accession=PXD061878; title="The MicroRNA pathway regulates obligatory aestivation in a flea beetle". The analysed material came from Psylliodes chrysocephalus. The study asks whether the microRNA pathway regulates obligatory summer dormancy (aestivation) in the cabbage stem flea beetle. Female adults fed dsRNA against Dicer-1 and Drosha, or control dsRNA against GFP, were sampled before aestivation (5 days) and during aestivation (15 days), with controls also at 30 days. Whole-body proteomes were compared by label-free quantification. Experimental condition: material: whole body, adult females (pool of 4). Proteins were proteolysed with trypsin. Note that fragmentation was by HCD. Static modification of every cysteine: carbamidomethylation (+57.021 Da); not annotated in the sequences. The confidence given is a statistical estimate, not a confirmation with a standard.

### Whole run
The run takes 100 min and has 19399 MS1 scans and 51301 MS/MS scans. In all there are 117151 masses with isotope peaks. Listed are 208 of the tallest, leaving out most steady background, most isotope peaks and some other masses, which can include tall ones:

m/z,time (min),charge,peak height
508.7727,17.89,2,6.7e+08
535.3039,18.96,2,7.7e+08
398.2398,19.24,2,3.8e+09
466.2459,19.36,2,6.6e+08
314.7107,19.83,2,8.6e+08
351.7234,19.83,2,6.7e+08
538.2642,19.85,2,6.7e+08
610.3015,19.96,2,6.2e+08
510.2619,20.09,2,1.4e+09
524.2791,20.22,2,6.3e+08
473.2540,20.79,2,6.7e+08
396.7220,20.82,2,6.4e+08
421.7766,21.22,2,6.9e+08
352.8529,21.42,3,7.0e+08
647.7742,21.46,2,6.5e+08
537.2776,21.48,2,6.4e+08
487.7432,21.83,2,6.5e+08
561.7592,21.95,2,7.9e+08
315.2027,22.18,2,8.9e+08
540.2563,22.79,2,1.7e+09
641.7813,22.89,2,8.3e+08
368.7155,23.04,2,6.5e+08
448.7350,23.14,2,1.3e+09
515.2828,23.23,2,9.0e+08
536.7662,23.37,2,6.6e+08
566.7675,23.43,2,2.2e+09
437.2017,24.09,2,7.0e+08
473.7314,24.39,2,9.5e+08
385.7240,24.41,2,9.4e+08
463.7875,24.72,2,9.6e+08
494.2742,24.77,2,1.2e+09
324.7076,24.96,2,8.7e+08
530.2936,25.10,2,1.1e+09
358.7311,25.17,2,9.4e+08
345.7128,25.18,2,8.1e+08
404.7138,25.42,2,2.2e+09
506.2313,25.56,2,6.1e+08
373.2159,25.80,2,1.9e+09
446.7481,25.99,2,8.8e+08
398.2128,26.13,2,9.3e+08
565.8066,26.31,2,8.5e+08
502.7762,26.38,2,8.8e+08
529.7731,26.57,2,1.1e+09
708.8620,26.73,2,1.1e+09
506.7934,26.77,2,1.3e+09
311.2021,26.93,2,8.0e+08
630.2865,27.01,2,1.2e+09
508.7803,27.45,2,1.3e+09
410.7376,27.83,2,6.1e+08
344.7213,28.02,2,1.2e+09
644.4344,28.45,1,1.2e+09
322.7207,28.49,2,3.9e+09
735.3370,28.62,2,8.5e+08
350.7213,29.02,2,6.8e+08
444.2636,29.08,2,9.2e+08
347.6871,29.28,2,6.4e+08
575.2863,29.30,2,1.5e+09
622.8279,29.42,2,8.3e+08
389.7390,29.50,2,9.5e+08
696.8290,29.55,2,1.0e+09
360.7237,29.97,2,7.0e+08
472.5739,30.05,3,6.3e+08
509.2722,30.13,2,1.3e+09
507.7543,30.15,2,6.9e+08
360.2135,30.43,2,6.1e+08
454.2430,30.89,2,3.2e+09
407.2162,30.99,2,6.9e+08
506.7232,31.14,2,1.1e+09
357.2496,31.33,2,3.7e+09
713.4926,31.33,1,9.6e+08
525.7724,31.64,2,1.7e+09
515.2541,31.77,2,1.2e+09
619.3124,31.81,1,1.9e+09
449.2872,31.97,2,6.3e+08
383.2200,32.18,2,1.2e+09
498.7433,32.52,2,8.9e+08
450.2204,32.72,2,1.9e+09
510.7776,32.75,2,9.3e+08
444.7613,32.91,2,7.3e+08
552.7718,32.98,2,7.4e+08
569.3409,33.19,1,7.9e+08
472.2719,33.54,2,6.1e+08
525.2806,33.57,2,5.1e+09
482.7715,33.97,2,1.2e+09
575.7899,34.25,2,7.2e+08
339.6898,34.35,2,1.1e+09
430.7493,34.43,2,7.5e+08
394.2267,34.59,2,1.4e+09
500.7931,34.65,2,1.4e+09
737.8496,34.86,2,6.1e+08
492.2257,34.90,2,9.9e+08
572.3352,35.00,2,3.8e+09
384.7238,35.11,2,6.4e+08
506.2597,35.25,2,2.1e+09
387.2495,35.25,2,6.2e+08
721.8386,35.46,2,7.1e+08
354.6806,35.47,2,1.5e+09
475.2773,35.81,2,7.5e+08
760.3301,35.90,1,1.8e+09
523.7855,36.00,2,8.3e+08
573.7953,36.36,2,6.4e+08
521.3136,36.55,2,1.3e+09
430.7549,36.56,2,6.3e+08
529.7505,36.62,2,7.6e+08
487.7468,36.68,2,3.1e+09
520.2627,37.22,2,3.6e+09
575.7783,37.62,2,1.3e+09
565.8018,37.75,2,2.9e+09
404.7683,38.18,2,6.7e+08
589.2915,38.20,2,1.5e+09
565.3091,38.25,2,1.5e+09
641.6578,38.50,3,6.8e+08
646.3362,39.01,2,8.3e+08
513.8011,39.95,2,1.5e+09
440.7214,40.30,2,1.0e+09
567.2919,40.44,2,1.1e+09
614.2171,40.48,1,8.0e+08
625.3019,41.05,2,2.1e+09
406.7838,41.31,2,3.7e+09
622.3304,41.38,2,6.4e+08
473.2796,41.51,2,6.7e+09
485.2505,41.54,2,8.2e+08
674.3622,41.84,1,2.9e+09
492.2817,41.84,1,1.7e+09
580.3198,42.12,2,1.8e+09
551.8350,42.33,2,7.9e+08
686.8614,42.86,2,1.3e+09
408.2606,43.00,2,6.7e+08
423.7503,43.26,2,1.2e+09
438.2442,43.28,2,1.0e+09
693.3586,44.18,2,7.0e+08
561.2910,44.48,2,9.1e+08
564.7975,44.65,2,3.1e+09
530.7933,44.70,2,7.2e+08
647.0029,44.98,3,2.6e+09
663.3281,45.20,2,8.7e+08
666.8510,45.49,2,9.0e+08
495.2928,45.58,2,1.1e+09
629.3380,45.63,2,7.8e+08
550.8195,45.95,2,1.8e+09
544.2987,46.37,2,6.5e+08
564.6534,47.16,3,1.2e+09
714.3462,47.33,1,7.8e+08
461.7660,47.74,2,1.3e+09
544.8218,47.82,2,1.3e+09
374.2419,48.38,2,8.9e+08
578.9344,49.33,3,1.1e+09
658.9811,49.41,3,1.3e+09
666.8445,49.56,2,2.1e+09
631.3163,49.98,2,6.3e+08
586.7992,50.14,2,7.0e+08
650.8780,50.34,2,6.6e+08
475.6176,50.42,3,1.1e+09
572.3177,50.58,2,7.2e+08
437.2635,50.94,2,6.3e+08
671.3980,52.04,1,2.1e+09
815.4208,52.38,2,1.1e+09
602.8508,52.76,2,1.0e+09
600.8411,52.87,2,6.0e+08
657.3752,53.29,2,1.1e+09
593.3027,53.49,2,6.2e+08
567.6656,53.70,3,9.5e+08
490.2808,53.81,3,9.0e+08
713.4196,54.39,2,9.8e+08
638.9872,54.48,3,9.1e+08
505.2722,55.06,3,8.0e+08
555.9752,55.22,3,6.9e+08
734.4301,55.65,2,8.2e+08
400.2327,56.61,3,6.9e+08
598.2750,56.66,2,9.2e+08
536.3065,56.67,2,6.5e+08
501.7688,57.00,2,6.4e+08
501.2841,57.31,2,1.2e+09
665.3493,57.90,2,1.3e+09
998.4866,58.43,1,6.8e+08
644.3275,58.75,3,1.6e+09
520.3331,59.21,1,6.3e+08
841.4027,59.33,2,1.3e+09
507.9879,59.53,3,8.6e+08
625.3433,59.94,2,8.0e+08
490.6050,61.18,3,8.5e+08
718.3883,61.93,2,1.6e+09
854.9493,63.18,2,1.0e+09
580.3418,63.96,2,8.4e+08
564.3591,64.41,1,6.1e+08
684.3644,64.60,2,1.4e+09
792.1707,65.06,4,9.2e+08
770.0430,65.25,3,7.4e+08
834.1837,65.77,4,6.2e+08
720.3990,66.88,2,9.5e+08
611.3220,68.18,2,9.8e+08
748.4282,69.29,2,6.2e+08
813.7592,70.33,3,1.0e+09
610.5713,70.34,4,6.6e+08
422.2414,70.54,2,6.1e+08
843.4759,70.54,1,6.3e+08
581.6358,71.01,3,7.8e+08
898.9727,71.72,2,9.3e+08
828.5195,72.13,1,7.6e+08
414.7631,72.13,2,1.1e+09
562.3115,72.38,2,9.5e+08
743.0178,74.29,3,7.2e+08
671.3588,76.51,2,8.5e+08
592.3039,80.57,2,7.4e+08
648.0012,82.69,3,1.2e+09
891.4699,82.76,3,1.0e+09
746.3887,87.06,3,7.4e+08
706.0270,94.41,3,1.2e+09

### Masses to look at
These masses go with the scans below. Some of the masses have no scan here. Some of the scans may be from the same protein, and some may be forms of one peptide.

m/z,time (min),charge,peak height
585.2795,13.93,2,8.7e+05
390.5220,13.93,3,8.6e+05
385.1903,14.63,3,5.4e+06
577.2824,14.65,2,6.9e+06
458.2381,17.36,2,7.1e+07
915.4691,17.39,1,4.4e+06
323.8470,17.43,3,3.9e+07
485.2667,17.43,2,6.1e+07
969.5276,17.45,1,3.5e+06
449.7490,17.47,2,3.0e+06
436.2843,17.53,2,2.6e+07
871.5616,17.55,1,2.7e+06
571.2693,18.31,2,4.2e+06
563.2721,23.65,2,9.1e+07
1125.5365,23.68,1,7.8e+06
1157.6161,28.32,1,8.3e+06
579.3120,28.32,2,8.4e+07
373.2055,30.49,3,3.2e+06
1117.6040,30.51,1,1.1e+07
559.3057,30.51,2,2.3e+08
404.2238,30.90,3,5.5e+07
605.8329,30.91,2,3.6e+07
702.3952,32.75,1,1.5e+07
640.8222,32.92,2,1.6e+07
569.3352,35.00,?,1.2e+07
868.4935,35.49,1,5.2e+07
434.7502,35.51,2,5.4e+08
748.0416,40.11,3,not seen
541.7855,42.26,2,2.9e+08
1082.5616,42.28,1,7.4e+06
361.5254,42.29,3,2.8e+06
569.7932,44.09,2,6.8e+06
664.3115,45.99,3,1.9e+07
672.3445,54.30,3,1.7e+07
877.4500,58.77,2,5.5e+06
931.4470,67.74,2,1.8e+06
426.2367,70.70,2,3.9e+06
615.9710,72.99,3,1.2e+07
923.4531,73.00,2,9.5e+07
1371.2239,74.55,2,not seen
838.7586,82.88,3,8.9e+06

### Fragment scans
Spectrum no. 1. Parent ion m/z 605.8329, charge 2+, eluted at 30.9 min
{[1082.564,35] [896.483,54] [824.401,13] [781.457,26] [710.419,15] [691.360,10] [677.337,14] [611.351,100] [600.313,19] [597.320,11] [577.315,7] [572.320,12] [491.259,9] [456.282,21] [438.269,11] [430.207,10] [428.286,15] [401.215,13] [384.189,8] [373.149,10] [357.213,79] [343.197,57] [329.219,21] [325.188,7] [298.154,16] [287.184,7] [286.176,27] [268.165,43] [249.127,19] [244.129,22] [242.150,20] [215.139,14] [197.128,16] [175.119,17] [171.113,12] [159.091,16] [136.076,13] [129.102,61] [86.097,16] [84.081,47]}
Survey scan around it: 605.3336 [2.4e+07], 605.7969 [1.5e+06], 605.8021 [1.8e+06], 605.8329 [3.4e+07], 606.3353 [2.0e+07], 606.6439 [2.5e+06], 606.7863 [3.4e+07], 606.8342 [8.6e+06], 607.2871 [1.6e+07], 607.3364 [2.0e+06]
ID: KWDAVPIPER (confident)
Annotated peaks: {"84.081": "Imm-K-NH3", "86.097": "Imm-L/I", "159.091": "Imm-W", "175.119": "y1", "268.165": "internal-AVP", "287.184": "a2", "298.154": "b2-NH3", "373.149": "internal-WDA", "384.189": "y3-NH3", "401.215": "y3", "430.207": "b3", "572.320": "a5", "597.320": "precursor-NH3++", "600.313": "b5", "611.351": "y5", "710.419": "y6", "781.457": "y7", "896.483": "y8", "1082.564": "y9"}

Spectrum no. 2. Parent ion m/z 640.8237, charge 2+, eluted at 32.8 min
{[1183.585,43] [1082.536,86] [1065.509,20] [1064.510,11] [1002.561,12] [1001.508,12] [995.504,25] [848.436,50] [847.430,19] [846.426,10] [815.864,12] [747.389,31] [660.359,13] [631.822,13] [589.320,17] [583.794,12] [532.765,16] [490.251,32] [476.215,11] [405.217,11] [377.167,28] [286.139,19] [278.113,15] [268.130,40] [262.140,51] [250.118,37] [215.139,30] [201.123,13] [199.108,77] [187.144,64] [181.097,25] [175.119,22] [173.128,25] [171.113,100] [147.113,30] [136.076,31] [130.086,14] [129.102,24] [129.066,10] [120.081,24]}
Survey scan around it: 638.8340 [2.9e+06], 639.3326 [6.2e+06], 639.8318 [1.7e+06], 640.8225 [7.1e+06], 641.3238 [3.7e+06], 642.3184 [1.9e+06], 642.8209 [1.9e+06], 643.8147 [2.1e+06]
ID: PTSFTSAVIDDK (confident)
Annotated peaks: {"120.081": "Imm-F", "129.102": "y1-H2O", "130.086": "y1-NH3", "147.113": "y1", "171.113": "a2", "181.097": "b2-H2O", "199.108": "b2", "262.140": "y2", "268.130": "b3-H2O", "286.139": "b3", "377.167": "y3", "490.251": "y4", "532.765": "y10-H2O++", "589.320": "y5", "631.822": "precursor-H2O++", "660.359": "y6", "747.389": "y7", "848.436": "y8", "995.504": "y9", "1065.509": "y10-NH3", "1082.536": "y10", "1183.585": "y11"}

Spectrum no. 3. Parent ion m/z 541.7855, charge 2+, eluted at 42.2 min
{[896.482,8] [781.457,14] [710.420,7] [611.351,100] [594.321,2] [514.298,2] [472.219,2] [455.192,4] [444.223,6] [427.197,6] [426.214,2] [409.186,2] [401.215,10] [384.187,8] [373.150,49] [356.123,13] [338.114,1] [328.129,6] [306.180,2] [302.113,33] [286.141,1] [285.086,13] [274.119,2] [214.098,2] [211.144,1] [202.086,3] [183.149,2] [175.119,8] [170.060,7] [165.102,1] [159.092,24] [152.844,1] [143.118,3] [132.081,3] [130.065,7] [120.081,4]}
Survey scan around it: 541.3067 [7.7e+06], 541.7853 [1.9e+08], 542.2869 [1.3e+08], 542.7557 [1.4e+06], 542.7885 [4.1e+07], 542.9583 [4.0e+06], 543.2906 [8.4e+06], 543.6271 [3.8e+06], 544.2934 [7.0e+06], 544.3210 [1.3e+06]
Against scan 1, the neutral mass is about 128.09 Da lighter. The peaks in common include scan 1's y1, y3, y5, y6, y7 and y8. Moved by the same mass: that scan's b3 to 302.113 (b2 here), b5 to 472.219 (b4 here).
ID: WDAVPIPER (confident)
Annotated peaks: {"159.092": "Imm-W", "175.119": "y1", "183.149": "internal-PI-CO", "211.144": "internal-PI", "274.119": "a2", "286.141": "internal-DAV", "302.113": "b2", "306.180": "y5++", "373.150": "b3", "384.187": "y3-NH3", "401.215": "y3", "444.223": "a4", "472.219": "b4", "514.298": "y4", "594.321": "y5-NH3", "611.351": "y5", "710.420": "y6", "781.457": "y7", "896.482": "y8"}

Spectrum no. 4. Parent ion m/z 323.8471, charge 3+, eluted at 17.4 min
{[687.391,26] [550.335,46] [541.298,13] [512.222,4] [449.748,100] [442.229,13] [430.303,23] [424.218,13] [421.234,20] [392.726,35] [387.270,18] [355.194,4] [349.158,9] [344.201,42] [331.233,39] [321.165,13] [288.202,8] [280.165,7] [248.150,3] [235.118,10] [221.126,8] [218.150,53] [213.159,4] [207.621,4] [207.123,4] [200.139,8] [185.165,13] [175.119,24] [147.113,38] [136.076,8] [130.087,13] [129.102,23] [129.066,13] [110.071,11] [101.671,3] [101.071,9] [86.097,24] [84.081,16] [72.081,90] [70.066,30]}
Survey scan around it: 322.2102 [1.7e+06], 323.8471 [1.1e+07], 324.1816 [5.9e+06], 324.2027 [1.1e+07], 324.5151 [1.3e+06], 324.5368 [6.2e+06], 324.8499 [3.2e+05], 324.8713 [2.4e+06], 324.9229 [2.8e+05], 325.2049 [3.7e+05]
ID: AGGPHYVLR (confident)
Annotated peaks: {"70.066": "Imm-P", "72.081": "Imm-V", "86.097": "Imm-L/I", "101.071": "a2", "110.071": "Imm-H", "129.066": "b2", "136.076": "Imm-Y", "175.119": "y1", "185.165": "internal-VL-CO", "207.123": "internal-PH-CO", "213.159": "internal-VL", "235.118": "internal-PH", "288.202": "y2", "344.201": "y5++", "387.270": "y3", "392.726": "y6++", "421.234": "y7++", "449.748": "y8++", "550.335": "y4", "687.391": "y5"}

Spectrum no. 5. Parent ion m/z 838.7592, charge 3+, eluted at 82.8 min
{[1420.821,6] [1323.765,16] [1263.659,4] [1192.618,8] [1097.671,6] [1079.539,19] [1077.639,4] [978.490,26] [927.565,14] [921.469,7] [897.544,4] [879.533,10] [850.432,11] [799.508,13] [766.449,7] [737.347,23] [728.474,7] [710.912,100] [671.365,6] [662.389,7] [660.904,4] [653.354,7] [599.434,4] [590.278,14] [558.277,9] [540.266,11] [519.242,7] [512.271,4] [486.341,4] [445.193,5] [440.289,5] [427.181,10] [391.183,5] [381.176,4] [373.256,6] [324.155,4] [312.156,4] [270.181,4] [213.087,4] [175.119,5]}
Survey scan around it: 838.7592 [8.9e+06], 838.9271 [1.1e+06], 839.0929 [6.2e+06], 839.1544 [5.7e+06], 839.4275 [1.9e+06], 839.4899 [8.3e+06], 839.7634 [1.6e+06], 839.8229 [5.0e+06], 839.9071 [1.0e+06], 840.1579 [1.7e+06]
ID: ETVDLIGTSTSFALTGAIFAQDEK (confident)
Annotated peaks: {"213.087": "b2-H2O", "312.156": "b3-H2O", "391.183": "y3", "427.181": "b4-H2O", "445.193": "b4", "519.242": "y4", "558.277": "b5", "590.278": "y5", "653.354": "b6-H2O", "671.365": "b6", "737.347": "y6", "850.432": "y7", "921.469": "y8", "978.490": "y9", "1079.539": "y10", "1192.618": "y11", "1263.659": "y12"}
Likely co-fragmented peptide: IGVLGLGSSIPTPPEGIQAELIVVR/3 at m/z 839.16, with y1 175.119, b3 270.181, y3 373.256, b5 440.289, y4 486.341, y7 799.508, b10 897.544, y8 927.565, y10 1097.671, y12 1323.765, y13 1420.821

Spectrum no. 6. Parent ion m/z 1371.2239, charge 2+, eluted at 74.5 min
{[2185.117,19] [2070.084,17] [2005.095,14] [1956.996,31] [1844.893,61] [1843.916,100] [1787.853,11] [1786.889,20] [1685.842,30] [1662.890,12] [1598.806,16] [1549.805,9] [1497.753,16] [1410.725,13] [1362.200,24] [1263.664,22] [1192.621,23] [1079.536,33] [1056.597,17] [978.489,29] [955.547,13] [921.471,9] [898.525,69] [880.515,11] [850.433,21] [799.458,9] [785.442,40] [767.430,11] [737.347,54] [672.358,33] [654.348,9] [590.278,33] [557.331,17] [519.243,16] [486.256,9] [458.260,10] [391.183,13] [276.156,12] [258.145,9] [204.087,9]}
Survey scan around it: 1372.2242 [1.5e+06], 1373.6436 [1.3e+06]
Against scan 5, the neutral mass is about 227.18 Da heavier. Shared peaks include scan 5's y5, y6, y7, y8, y9, y10, y11 and y12. Moved by the same mass: scan 5's b4 to 672.358 (b6 here), b5 to 785.442 (b7 here), b6 to 898.525 (b8 here).
ID: VKETVDLIGTSTSFALTGAIFAQDEK (fairly confident)
Annotated peaks: {"258.145": "y2-H2O", "276.156": "y2", "391.183": "y3", "458.260": "b4", "519.243": "y4", "557.331": "b5", "590.278": "y5", "654.348": "b6-H2O", "672.358": "b6", "737.347": "y6", "767.430": "b7-H2O", "785.442": "b7", "850.433": "y7", "880.515": "b8-H2O", "898.525": "b8", "921.471": "y8", "955.547": "b9", "978.489": "y9", "1056.597": "b10", "1079.536": "y10", "1192.621": "y11", "1263.664": "y12", "1362.200": "precursor-H2O++", "1410.725": "y13", "1497.753": "y14", "1549.805": "b15", "1598.806": "y15", "1662.890": "b16", "1685.842": "y16", "1786.889": "y17", "1843.916": "y18", "1956.996": "y19", "2005.095": "b20", "2070.084": "y20", "2185.117": "y21"}

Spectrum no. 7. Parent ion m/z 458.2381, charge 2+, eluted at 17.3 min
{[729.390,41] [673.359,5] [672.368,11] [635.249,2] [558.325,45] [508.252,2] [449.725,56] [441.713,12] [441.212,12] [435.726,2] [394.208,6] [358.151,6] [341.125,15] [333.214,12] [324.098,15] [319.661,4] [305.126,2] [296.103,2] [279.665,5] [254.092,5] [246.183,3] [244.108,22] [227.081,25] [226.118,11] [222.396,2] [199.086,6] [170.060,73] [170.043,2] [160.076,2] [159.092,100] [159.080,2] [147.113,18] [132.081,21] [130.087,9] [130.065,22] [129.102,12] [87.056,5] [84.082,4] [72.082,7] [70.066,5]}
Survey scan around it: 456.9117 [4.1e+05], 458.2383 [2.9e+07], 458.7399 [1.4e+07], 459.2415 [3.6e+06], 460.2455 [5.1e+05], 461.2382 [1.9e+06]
ID: WGNPQSVK (confident)
Annotated peaks: {"70.066": "Imm-P", "72.082": "Imm-V", "84.082": "Imm-K-NH3", "87.056": "Imm-N", "129.102": "y1-H2O", "130.087": "y1-NH3", "147.113": "y1", "159.092": "Imm-W", "226.118": "internal-PQ", "244.108": "b2", "246.183": "y2", "279.665": "y5++", "333.214": "y3", "341.125": "b3-NH3", "358.151": "b3", "449.725": "precursor-NH3++", "558.325": "y5", "672.368": "y6", "729.390": "y7"}

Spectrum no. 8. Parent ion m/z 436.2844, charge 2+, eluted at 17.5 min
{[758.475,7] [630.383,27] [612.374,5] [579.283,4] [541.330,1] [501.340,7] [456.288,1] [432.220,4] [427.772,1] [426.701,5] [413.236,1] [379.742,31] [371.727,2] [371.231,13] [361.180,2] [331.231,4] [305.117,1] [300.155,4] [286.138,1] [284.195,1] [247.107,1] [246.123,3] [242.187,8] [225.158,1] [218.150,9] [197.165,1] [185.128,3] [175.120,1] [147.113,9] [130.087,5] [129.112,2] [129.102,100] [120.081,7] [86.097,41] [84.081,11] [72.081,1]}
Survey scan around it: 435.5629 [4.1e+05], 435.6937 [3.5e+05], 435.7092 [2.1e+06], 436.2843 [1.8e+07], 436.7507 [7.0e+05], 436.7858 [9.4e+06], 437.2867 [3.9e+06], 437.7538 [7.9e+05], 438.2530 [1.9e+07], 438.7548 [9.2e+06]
ID: IKEGLLAK (confident)
Annotated peaks: {"84.081": "Imm-K-NH3", "86.097": "Imm-L/I", "129.102": "y1-H2O", "130.087": "y1-NH3", "147.113": "y1", "185.128": "internal-LA", "218.150": "y2", "225.158": "b2-NH3", "242.187": "b2", "284.195": "internal-GLL", "300.155": "internal-EGL", "331.231": "y3", "371.231": "b3", "379.742": "y7++", "413.236": "internal-EGLL", "427.772": "precursor-NH3++", "501.340": "y5", "541.330": "b5", "612.374": "y6-H2O", "630.383": "y6", "758.475": "y7"}

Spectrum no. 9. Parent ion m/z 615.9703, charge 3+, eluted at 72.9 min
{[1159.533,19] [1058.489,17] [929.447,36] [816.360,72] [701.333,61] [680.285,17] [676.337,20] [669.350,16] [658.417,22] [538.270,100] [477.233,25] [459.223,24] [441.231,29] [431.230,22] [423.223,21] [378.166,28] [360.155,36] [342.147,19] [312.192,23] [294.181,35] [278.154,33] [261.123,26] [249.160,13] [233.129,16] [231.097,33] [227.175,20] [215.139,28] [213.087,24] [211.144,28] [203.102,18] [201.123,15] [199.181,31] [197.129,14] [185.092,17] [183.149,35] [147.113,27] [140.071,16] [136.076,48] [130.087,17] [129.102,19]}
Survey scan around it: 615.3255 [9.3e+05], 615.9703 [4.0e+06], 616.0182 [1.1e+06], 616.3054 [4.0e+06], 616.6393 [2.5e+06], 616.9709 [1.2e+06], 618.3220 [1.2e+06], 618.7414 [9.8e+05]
ID: ETFVPLTEIDYPYMK (confident)
Annotated peaks: {"129.102": "y1-H2O", "130.087": "y1-NH3", "136.076": "Imm-Y", "147.113": "y1", "183.149": "internal-PL-CO", "197.129": "internal-VP", "203.102": "a2", "211.144": "internal-PL", "213.087": "b2-H2O", "215.139": "internal-LT", "231.097": "b2", "261.123": "y2-NH3", "278.154": "y2", "294.181": "internal-PLT-H2O", "312.192": "internal-PLT", "360.155": "b3-H2O", "378.166": "b3", "459.223": "b4-H2O", "477.233": "b4", "538.270": "y4", "669.350": "internal-PLTEID", "676.337": "y11-H2O++", "701.333": "y5", "816.360": "y6", "929.447": "y7", "1058.489": "y8", "1159.533": "y9"}

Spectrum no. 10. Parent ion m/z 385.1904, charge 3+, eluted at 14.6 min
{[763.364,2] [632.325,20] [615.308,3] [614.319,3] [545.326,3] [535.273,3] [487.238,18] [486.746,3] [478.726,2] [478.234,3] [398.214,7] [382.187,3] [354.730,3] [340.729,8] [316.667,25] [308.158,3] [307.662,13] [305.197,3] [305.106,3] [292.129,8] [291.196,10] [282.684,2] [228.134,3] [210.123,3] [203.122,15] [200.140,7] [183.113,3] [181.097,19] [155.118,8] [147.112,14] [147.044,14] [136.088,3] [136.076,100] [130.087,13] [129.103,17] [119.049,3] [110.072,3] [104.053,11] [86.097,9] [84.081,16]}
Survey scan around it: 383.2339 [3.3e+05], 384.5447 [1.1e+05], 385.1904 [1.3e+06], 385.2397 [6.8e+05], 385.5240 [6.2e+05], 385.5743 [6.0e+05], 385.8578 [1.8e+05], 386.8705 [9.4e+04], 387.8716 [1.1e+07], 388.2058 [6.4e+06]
ID: YQVMPHNHK (confident)
Annotated peaks: {"84.081": "Imm-K-NH3", "104.053": "Imm-M", "110.072": "Imm-H", "129.103": "y1-H2O", "130.087": "y1-NH3", "136.076": "Imm-Y", "147.112": "y1", "200.140": "internal-QV-CO", "228.134": "internal-QV", "292.129": "b2", "316.667": "y5++", "382.187": "y6++", "398.214": "y3", "487.238": "y8-NH3++", "535.273": "y4", "632.325": "y5", "763.364": "y6"}

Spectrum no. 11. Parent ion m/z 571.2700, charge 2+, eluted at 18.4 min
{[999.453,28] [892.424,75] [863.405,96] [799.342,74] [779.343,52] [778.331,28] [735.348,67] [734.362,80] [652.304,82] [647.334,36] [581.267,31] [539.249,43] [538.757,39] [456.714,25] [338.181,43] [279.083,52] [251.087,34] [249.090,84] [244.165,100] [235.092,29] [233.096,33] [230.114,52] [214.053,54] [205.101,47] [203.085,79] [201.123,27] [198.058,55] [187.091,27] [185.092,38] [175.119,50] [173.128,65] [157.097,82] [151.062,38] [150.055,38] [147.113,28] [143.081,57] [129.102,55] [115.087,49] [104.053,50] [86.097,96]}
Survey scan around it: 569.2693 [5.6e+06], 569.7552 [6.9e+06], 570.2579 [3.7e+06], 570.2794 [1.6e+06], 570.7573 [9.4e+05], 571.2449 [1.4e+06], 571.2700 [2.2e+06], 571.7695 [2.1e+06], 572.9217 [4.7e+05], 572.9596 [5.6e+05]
ID: AASLM[+15.9949]ANEYR (confident)
Annotated peaks: {"86.097": "Imm-L/I", "104.053": "Imm-M", "115.087": "a2", "143.081": "b2", "175.119": "y1", "230.114": "b3", "338.181": "y2", "456.714": "y7++", "581.267": "y4", "652.304": "y5", "799.342": "y6", "999.453": "y8"}

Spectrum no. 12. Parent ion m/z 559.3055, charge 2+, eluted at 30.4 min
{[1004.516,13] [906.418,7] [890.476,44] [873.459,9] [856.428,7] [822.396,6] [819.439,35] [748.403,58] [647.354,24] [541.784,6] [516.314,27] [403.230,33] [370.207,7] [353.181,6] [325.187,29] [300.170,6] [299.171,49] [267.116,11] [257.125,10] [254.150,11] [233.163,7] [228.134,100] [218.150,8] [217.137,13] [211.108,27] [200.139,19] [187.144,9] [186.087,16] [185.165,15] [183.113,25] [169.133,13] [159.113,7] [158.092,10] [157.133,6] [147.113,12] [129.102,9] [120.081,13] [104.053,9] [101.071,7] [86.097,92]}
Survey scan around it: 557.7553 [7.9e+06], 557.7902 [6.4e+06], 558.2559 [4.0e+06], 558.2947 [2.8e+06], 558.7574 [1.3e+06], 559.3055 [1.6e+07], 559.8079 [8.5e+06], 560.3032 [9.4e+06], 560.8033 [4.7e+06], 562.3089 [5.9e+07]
ID: LNAATMLGQAK (confident)
Annotated peaks: {"86.097": "Imm-L/I", "101.071": "Imm-Q", "104.053": "Imm-M", "129.102": "y1-H2O", "147.113": "y1", "158.092": "internal-NA-CO", "186.087": "internal-NA", "200.139": "a2", "211.108": "b2-NH3", "218.150": "y2", "228.134": "b2", "257.125": "internal-NAA", "299.171": "b3", "353.181": "b4-NH3", "370.207": "b4", "403.230": "y4", "516.314": "y5", "647.354": "y6", "748.403": "y7", "819.439": "y8", "890.476": "y9", "1004.516": "y10"}

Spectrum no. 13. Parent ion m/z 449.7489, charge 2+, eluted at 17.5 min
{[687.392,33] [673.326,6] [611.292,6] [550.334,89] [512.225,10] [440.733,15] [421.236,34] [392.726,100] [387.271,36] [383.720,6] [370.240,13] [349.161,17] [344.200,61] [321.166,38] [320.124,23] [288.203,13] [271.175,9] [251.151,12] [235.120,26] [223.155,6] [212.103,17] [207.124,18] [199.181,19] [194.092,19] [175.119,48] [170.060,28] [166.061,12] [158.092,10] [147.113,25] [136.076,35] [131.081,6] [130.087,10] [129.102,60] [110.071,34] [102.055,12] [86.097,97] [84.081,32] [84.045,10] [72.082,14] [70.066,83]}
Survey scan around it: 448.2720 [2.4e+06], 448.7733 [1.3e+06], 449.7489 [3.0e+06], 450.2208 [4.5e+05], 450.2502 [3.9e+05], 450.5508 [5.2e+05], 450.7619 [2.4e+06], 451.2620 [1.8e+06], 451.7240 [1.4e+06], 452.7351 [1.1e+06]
Against scan 4, the neutral mass is about 71.04 Da lighter. Shared peaks include scan 4's y1, y2, y3, y4, y5, y5++, y6++ and y7++.
ID: GGPHYVLR (confident)
Annotated peaks: {"70.066": "Imm-P", "72.082": "Imm-V", "86.097": "Imm-L/I", "110.071": "Imm-H", "136.076": "Imm-Y", "158.092": "y1-NH3", "175.119": "y1", "194.092": "b3-H2O", "207.124": "internal-PH-CO", "212.103": "b3", "235.120": "internal-PH", "271.175": "y2-NH3", "288.203": "y2", "321.166": "a4", "344.200": "y5++", "349.161": "b4", "370.240": "y3-NH3", "387.271": "y3", "392.726": "y6++", "421.236": "y7++", "512.225": "b5", "550.334": "y4", "611.292": "b6", "687.392": "y5"}

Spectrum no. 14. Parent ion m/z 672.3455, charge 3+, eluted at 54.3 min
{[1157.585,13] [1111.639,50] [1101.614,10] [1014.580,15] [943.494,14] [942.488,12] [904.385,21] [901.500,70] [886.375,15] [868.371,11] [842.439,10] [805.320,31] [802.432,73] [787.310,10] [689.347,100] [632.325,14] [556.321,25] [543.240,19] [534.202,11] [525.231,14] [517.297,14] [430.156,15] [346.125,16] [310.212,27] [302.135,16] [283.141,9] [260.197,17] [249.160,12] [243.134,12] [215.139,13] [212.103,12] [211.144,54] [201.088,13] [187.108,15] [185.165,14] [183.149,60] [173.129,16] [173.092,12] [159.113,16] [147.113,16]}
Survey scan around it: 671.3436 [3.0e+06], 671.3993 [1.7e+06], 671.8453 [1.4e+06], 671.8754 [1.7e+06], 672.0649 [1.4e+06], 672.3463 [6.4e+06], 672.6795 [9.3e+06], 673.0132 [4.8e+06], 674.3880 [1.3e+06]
ID: EAASTTEDVPIVIGDQEIK (confident)
Annotated peaks: {"147.113": "y1", "173.092": "a2", "183.149": "internal-PI-CO", "201.088": "b2", "211.144": "internal-PI", "215.139": "internal-EI-CO", "243.134": "internal-EI", "260.197": "y2", "310.212": "internal-VPI", "346.125": "internal-TED", "430.156": "internal-GDQE", "517.297": "y4", "543.240": "b6-H2O", "556.321": "y10++", "632.325": "y5", "689.347": "y6", "787.310": "b8-H2O", "802.432": "y7", "805.320": "b8", "886.375": "b9-H2O", "901.500": "y8", "904.385": "b9", "943.494": "y18++", "1014.580": "y9", "1111.639": "y10"}

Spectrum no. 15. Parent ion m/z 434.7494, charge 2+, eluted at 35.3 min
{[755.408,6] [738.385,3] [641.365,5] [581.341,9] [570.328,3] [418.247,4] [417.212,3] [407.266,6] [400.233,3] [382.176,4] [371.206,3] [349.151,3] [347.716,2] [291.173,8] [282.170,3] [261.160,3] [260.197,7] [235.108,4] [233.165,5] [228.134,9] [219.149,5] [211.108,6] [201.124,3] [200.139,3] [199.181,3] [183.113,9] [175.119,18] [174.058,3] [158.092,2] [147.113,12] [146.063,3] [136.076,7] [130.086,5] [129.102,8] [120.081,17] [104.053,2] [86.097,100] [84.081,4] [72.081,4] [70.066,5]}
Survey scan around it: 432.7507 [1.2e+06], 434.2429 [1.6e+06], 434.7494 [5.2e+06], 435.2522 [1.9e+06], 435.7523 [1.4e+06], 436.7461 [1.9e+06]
ID: LNAYFLK (confident)
Annotated peaks: {"84.081": "Imm-K-NH3", "86.097": "Imm-L/I", "120.081": "Imm-F", "129.102": "y1-H2O", "130.086": "y1-NH3", "136.076": "Imm-Y", "147.113": "y1", "200.139": "a2", "211.108": "b2-NH3", "228.134": "b2", "233.165": "internal-FL-CO", "235.108": "internal-AY", "260.197": "y2", "261.160": "internal-FL", "349.151": "internal-NAY", "382.176": "internal-AYF", "407.266": "y3", "570.328": "y4", "641.365": "y5", "738.385": "y6-NH3", "755.408": "y6"}

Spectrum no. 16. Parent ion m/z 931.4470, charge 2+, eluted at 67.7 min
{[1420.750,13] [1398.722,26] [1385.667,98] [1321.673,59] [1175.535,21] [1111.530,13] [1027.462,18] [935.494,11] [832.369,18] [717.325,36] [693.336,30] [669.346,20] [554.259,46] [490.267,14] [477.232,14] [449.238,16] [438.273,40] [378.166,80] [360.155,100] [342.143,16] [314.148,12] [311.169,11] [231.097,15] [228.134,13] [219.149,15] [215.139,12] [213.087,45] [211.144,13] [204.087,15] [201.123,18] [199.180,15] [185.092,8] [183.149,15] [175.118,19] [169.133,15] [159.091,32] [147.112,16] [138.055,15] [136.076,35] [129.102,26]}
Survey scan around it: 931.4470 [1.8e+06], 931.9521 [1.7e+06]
Against scan 9, this peptide measures about 15.99 Da heavier. Recurring here: that scan's b2, b3, b4 and y1. Shifted by that mass: scan 9's y4 to 554.259, y5 to 717.325, y9 to 1175.535.
ID: ETFVPLTEIDYPYM[+15.9949]K (confident)
Annotated peaks: {"129.102": "y1-H2O", "136.076": "Imm-Y", "147.112": "y1", "183.149": "internal-PL-CO", "211.144": "internal-PL", "213.087": "b2-H2O", "215.139": "internal-LT", "231.097": "b2", "360.155": "b3-H2O", "378.166": "b3", "449.238": "a4", "477.232": "b4", "490.267": "y4-CH4SO", "554.259": "y4", "669.346": "internal-PLTEID", "693.336": "y11++", "717.325": "y5", "1111.530": "y9-CH4SO", "1175.535": "y9", "1321.673": "y11-CH4SO", "1385.667": "y11"}

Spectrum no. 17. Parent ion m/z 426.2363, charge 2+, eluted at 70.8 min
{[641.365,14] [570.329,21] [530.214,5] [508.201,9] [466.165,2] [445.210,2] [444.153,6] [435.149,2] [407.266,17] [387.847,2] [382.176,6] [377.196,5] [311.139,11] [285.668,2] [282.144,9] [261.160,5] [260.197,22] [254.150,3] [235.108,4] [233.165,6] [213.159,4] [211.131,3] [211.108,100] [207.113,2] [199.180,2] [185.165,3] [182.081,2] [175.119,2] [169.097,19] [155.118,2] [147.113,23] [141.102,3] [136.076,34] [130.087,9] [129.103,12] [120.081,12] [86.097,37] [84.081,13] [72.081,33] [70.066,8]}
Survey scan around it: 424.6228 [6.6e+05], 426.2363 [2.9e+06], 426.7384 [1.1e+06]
Against scan 15, the neutral mass is about 17.03 Da lighter. Recurring here: that scan's y1, y2, y3, y4 and y5. Moved by the same mass: that scan's b2 to 211.108.
ID: LN[-17.0265]AYFLK (leaning)
Annotated peaks: {"84.081": "Imm-K-NH3", "86.097": "Imm-L/I", "120.081": "Imm-F", "129.103": "y1-H2O", "130.087": "y1-NH3", "136.076": "Imm-Y", "147.113": "y1", "207.113": "internal-AY-CO", "211.108": "b2", "233.165": "internal-FL-CO", "235.108": "internal-AY", "254.150": "a3", "260.197": "y2", "261.160": "internal-FL", "282.144": "b3", "285.668": "y4++", "311.139": "internal-YF", "382.176": "internal-AYF", "407.266": "y3", "445.210": "b4", "570.329": "y4", "641.365": "y5"}

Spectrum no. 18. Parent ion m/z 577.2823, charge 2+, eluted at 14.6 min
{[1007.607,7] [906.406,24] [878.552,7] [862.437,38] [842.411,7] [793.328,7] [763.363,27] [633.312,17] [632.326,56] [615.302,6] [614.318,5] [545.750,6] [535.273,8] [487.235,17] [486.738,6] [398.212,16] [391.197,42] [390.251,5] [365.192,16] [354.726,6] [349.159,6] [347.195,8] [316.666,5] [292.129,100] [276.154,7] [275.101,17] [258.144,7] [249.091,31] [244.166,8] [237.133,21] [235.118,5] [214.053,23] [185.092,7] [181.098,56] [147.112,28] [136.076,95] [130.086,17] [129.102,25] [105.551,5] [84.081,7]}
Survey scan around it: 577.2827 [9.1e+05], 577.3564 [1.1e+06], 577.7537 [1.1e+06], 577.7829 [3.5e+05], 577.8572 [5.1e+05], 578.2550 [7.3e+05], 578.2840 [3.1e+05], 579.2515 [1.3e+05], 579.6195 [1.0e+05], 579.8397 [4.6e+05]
Same neutral mass as scan 10, in a different charge state and at about the same time. Shared peaks include that scan's b2, y1, y3, y4, y5, y5++ and y6.
ID: YQVMPHNHK (confident)
Annotated peaks: {"84.081": "Imm-K-NH3", "129.102": "y1-H2O", "130.086": "y1-NH3", "136.076": "Imm-Y", "147.112": "y1", "235.118": "internal-PH", "275.101": "b2-NH3", "292.129": "b2", "316.666": "y5++", "349.159": "internal-PHN", "391.197": "b3", "398.212": "y3", "487.235": "y8-NH3++", "535.273": "y4", "615.302": "y5-NH3", "632.326": "y5", "763.363": "y6", "862.437": "y7"}

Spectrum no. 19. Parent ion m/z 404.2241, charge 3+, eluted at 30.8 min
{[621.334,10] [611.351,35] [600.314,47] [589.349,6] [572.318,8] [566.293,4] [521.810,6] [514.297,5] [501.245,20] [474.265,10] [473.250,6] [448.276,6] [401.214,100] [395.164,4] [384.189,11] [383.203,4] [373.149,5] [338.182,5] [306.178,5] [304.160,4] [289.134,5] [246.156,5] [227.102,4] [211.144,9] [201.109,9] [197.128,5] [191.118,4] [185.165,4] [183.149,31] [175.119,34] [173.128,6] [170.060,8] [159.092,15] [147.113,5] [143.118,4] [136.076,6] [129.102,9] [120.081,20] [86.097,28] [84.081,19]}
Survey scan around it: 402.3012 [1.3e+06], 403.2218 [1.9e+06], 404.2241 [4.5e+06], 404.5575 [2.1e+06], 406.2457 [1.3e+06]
Same neutral mass as scan 1, in a different charge state and at about the same time. Shared peaks include that scan's b5, y1, y3 and y5.
ID: KWDAVPIPER (confident)
Annotated peaks: {"84.081": "Imm-K-NH3", "86.097": "Imm-L/I", "159.092": "Imm-W", "175.119": "y1", "183.149": "internal-PI-CO", "197.128": "internal-VP", "201.109": "y3++", "211.144": "internal-PI", "227.102": "internal-PE", "304.160": "y2", "306.178": "y5++", "373.149": "internal-WDA", "383.203": "y3-H2O", "384.189": "y3-NH3", "401.214": "y3", "473.250": "a4", "501.245": "b4", "514.297": "y4", "572.318": "a5", "600.314": "b5", "611.351": "y5"}

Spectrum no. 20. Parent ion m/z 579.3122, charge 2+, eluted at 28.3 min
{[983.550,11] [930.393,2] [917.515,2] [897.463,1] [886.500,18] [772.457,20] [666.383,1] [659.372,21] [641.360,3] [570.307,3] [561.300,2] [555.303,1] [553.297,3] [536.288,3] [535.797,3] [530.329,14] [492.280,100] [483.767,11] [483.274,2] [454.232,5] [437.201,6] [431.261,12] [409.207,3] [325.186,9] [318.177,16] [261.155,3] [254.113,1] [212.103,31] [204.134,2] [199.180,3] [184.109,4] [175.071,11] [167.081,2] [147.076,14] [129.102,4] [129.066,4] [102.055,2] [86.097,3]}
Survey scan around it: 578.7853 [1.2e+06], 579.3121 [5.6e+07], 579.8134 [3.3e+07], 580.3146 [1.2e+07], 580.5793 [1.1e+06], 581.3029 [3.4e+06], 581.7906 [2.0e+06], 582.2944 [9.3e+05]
ID: SSPNLEVIGGGK (confident)
Annotated peaks: {"86.097": "Imm-L/I", "102.055": "Imm-E", "129.102": "y1-H2O", "147.076": "a2", "175.071": "b2", "184.109": "internal-PN-CO", "204.134": "y2", "212.103": "internal-PN", "254.113": "b3-H2O", "261.155": "y3", "318.177": "y4", "325.186": "internal-PNL", "431.261": "y5", "454.232": "internal-PNLE", "483.274": "y10-H2O++", "483.767": "y10-NH3++", "492.280": "y10++", "530.329": "y6", "535.797": "y11++", "553.297": "internal-PNLEV", "570.307": "precursor-H2O++", "641.360": "y7-H2O", "659.372": "y7", "666.383": "internal-PNLEVI", "772.457": "y8", "886.500": "y9", "897.463": "b9", "983.550": "y10"}

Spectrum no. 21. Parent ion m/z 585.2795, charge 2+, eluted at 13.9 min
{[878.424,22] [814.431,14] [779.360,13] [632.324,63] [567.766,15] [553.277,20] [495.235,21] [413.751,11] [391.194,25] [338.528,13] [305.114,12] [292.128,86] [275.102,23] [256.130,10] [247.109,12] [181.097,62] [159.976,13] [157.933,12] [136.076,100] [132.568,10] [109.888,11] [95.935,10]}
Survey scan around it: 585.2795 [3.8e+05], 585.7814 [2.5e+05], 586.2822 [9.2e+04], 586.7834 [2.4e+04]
Relative to scan 18, this peptide measures about 15.99 Da heavier. Shared peaks include that scan's b2, b3 and y5. Moved by the same mass: that scan's y6 to 779.360, y7 to 878.424.
ID: YQVM[+15.9949]PHNHK (fairly confident)
Annotated peaks: {"136.076": "Imm-Y", "247.109": "internal-VM[+15.9949]", "275.102": "b2-NH3", "292.128": "b2", "391.194": "b3", "495.235": "y8-NH3++", "553.277": "precursor-CH4SO++", "632.324": "y5", "779.360": "y6", "814.431": "y7-CH4SO", "878.424": "y7"}

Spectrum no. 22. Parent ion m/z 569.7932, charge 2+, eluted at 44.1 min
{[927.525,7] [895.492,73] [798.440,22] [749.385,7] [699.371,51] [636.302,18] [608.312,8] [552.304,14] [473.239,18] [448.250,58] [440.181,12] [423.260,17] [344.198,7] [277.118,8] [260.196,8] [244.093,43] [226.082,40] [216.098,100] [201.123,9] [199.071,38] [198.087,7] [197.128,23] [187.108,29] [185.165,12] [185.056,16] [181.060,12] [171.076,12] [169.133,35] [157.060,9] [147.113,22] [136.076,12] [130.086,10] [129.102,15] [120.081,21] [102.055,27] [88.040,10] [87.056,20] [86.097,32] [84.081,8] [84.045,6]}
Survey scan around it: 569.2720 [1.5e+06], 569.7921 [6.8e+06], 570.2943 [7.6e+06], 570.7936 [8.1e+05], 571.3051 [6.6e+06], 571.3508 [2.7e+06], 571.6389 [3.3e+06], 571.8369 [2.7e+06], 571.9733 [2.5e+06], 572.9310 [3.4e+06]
ID: NEPVFEYLK (confident)
Annotated peaks: {"84.045": "Imm-E-H2O", "84.081": "Imm-K-NH3", "86.097": "Imm-L/I", "87.056": "a1", "102.055": "Imm-E", "120.081": "Imm-F", "129.102": "y1-H2O", "130.086": "y1-NH3", "136.076": "Imm-Y", "147.113": "y1", "169.133": "internal-PV-CO", "197.128": "internal-PV", "216.098": "a2", "226.082": "b2-H2O", "244.093": "b2", "260.196": "y2", "277.118": "internal-FE", "344.198": "internal-PVF", "423.260": "y3", "440.181": "internal-FEY", "448.250": "y7++", "473.239": "internal-EPVF", "552.304": "y4", "636.302": "internal-PVFEY", "699.371": "y5", "749.385": "internal-PVFEYL", "798.440": "y6", "895.492": "y7"}

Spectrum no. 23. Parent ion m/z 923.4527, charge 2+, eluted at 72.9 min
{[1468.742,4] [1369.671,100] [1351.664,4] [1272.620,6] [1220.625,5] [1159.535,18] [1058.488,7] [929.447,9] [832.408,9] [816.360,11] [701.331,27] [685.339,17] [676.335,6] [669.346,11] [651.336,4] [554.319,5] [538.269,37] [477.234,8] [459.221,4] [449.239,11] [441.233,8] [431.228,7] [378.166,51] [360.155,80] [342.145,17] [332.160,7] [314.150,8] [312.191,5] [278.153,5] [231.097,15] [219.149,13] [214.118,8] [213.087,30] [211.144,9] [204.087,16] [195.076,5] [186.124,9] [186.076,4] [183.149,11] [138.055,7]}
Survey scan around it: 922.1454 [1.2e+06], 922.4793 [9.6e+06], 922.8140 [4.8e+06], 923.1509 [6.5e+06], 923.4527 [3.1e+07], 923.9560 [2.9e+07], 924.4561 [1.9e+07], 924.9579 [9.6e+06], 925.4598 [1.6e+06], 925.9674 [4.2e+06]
Same neutral mass as scan 9, in a different charge state and at about the same time. The peaks in common include scan 9's b4, y2, y4, y5, y6, y7, y8 and y9.
ID: ETFVPLTEIDYPYMK (confident)
Annotated peaks: {"183.149": "internal-PL-CO", "211.144": "internal-PL", "213.087": "b2-H2O", "231.097": "b2", "278.153": "y2", "312.191": "internal-PLT", "360.155": "b3-H2O", "378.166": "b3", "441.233": "internal-PLTE", "449.239": "a4", "459.221": "b4-H2O", "477.234": "b4", "538.269": "y4", "554.319": "internal-PLTEI", "669.346": "internal-PLTEID", "676.335": "y11-H2O++", "685.339": "y11++", "701.331": "y5", "816.360": "y6", "929.447": "y7", "1058.488": "y8", "1159.535": "y9", "1272.620": "y10", "1351.664": "y11-H2O", "1369.671": "y11", "1468.742": "y12"}

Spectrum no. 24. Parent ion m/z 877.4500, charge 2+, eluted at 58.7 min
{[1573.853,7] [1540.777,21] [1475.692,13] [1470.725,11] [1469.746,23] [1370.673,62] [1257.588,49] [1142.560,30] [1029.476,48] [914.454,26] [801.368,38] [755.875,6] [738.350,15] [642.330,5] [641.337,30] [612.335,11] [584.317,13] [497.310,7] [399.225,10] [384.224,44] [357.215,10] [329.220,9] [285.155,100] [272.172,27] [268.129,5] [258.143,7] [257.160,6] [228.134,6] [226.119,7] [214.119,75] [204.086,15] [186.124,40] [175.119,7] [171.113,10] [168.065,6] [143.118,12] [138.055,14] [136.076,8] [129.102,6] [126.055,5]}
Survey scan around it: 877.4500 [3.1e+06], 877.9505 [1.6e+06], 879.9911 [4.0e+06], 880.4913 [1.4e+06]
ID: NVAVLDIDICGPSQPR (confident)
Annotated peaks: {"143.118": "internal-VA-CO", "171.113": "internal-VA", "175.119": "y1", "186.124": "a2", "214.119": "b2", "226.119": "internal-QP", "257.160": "a3", "268.129": "b3-NH3", "272.172": "y2", "285.155": "b3", "384.224": "b4", "399.225": "internal-AVLD", "497.310": "b5", "584.317": "y5", "612.335": "b6", "641.337": "y6", "801.368": "y7", "914.454": "y8", "1029.476": "y9", "1142.560": "y10", "1257.588": "y11", "1370.673": "y12", "1469.746": "y13", "1540.777": "y14"}

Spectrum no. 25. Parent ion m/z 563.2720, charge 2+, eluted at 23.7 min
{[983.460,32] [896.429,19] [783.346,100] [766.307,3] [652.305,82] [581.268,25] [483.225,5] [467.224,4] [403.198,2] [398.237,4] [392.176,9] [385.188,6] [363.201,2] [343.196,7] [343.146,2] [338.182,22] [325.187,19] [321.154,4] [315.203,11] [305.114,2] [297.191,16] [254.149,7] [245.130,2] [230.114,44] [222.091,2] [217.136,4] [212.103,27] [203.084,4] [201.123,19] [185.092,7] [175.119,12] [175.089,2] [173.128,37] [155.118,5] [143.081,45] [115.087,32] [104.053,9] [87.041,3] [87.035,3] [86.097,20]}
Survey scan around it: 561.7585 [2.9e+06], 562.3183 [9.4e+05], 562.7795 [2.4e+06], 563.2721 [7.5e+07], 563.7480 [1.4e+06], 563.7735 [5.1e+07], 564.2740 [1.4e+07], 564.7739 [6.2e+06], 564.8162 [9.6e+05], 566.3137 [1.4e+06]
Relative to scan 11, the neutral mass is about 16.00 Da lighter. The peaks in common include scan 11's b2, b3, y1, y2, y4 and y5. Shifted by that mass: that scan's y6 to 783.346, y8 to 983.460.
ID: AASLMANEYR (confident)
Annotated peaks: {"86.097": "Imm-L/I", "104.053": "Imm-M", "115.087": "a2", "143.081": "b2", "173.128": "internal-SL-CO", "175.089": "internal-MA-CO", "175.119": "y1", "201.123": "internal-SL", "203.084": "internal-MA", "212.103": "b3-H2O", "217.136": "internal-LM-CO", "230.114": "b3", "245.130": "internal-LM", "315.203": "a4", "321.154": "y2-NH3", "325.187": "b4-H2O", "338.182": "y2", "343.196": "b4", "392.176": "y6++", "403.198": "internal-ASLM", "467.224": "y3", "483.225": "y8-H2O++", "581.268": "y4", "652.305": "y5", "783.346": "y6", "896.429": "y7", "983.460": "y8"}

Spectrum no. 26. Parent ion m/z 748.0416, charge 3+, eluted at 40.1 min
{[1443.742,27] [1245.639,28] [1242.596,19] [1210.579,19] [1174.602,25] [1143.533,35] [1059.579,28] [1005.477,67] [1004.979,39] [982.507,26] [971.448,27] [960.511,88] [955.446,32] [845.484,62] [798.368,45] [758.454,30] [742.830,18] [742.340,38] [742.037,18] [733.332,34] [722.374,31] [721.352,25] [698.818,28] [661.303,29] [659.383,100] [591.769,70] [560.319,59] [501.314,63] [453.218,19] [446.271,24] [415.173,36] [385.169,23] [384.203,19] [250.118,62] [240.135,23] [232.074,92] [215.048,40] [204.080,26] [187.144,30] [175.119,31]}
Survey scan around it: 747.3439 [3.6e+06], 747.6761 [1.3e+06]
ID: NYHFVHPTADVDSVVNGTIR at M+1 (confident)
Annotated peaks: {"175.119": "y1", "250.118": "a2", "384.203": "internal-HFV", "385.169": "internal-PTAD", "415.173": "b3", "446.271": "y4", "560.319": "y5", "591.769": "b10++", "659.383": "y6", "661.303": "b5", "698.818": "b12++", "722.374": "y14++", "733.332": "b13-H2O++", "742.037": "precursor-NH3+++", "742.340": "b13++", "758.454": "y7", "798.368": "b6", "845.484": "y8", "960.511": "y9", "982.507": "y18++", "1059.579": "y10", "1174.602": "y11", "1245.639": "y12", "1443.742": "y14"}

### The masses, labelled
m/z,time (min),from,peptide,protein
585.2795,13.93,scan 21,YQVM[+15.9949]PHNHK,Multifunctional fusion protein (A0A9P0GGQ2)
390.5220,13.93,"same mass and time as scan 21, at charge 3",YQVM[+15.9949]PHNHK,Multifunctional fusion protein (A0A9P0GGQ2)
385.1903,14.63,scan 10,YQVMPHNHK,Multifunctional fusion protein (A0A9P0GGQ2)
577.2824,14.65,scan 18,YQVMPHNHK,Multifunctional fusion protein (A0A9P0GGQ2)
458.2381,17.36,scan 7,WGNPQSVK,Multifunctional fusion protein (A0A9P0GGQ2)
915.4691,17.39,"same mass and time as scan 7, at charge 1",WGNPQSVK,Multifunctional fusion protein (A0A9P0GGQ2)
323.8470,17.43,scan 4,AGGPHYVLR,Multifunctional fusion protein (A0A9P0GGQ2)
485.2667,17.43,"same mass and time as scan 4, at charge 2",AGGPHYVLR,Multifunctional fusion protein (A0A9P0GGQ2)
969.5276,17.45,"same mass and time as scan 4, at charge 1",AGGPHYVLR,Multifunctional fusion protein (A0A9P0GGQ2)
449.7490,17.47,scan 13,GGPHYVLR,Multifunctional fusion protein (A0A9P0GGQ2)
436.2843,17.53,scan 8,IKEGLLAK,Multifunctional fusion protein (A0A9P0GGQ2)
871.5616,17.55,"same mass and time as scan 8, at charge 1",IKEGLLAK,Multifunctional fusion protein (A0A9P0GGQ2)
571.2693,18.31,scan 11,AASLM[+15.9949]ANEYR,Multifunctional fusion protein (A0A9P0GGQ2)
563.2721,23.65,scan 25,AASLMANEYR,Multifunctional fusion protein (A0A9P0GGQ2)
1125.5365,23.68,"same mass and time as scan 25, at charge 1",AASLMANEYR,Multifunctional fusion protein (A0A9P0GGQ2)
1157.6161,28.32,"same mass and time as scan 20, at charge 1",SSPNLEVIGGGK,Multifunctional fusion protein (A0A9P0GGQ2)
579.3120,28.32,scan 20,SSPNLEVIGGGK,Multifunctional fusion protein (A0A9P0GGQ2)
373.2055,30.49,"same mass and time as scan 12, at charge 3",LNAATMLGQAK,Multifunctional fusion protein (A0A9P0GGQ2)
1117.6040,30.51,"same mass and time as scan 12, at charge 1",LNAATMLGQAK,Multifunctional fusion protein (A0A9P0GGQ2)
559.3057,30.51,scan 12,LNAATMLGQAK,Multifunctional fusion protein (A0A9P0GGQ2)
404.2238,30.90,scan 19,KWDAVPIPER,Multifunctional fusion protein (A0A9P0GGQ2)
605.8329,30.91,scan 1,KWDAVPIPER,Multifunctional fusion protein (A0A9P0GGQ2)
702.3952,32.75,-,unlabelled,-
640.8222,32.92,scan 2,PTSFTSAVIDDK,Multifunctional fusion protein (A0A9P0GGQ2)
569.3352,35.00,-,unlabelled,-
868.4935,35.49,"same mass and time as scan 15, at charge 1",LNAYFLK,Multifunctional fusion protein (A0A9P0GGQ2)
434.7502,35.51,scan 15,LNAYFLK,Multifunctional fusion protein (A0A9P0GGQ2)
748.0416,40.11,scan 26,NYHFVHPTADVDSVVNGTIR at M+1,Multifunctional fusion protein (A0A9P0GGQ2)
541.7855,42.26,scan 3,WDAVPIPER,Multifunctional fusion protein (A0A9P0GGQ2)
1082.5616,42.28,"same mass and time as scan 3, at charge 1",WDAVPIPER,Multifunctional fusion protein (A0A9P0GGQ2)
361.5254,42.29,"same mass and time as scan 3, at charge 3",WDAVPIPER,Multifunctional fusion protein (A0A9P0GGQ2)
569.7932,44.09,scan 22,NEPVFEYLK,Multifunctional fusion protein (A0A9P0GGQ2)
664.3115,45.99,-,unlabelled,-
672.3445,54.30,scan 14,EAASTTEDVPIVIGDQEIK,Multifunctional fusion protein (A0A9P0GGQ2)
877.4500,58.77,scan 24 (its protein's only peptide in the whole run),NVAVLDIDICGPSQPR,Cytosolic Fe-S cluster assembly factor NUBP1 homolog (A0A9P0G6M3) (rests on one peptide)
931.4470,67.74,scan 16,ETFVPLTEIDYPYM[+15.9949]K,Multifunctional fusion protein (A0A9P0GGQ2)
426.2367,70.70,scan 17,LN[-17.0265]AYFLK (uncertain),"Multifunctional fusion protein (A0A9P0GGQ2), if the peptide is right"
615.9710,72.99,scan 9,ETFVPLTEIDYPYMK,Multifunctional fusion protein (A0A9P0GGQ2)
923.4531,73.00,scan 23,ETFVPLTEIDYPYMK,Multifunctional fusion protein (A0A9P0GGQ2)
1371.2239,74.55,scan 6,VKETVDLIGTSTSFALTGAIFAQDEK,Multifunctional fusion protein (A0A9P0GGQ2)
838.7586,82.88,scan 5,ETVDLIGTSTSFALTGAIFAQDEK,Multifunctional fusion protein (A0A9P0GGQ2)

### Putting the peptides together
- Scans 1, 2, 3, 4, 5, 6, 7, 8, 9, 10, 11, 12, 13, 14, 15, 16, 18, 19, 20, 21, 22, 23, 25 and 26: 18 peptides of Multifunctional fusion protein (PSYICH_LOCUS15693, A0A9P0GGQ2). These scans cover residues 37-45, 59-77, 83-91, 118-127, 134-143, 146-156, 175-181, 324-343, 369-376, 388-399, 413-424, 467-492 and 536-567 of its 568 residues. Scan 17 may belong here too.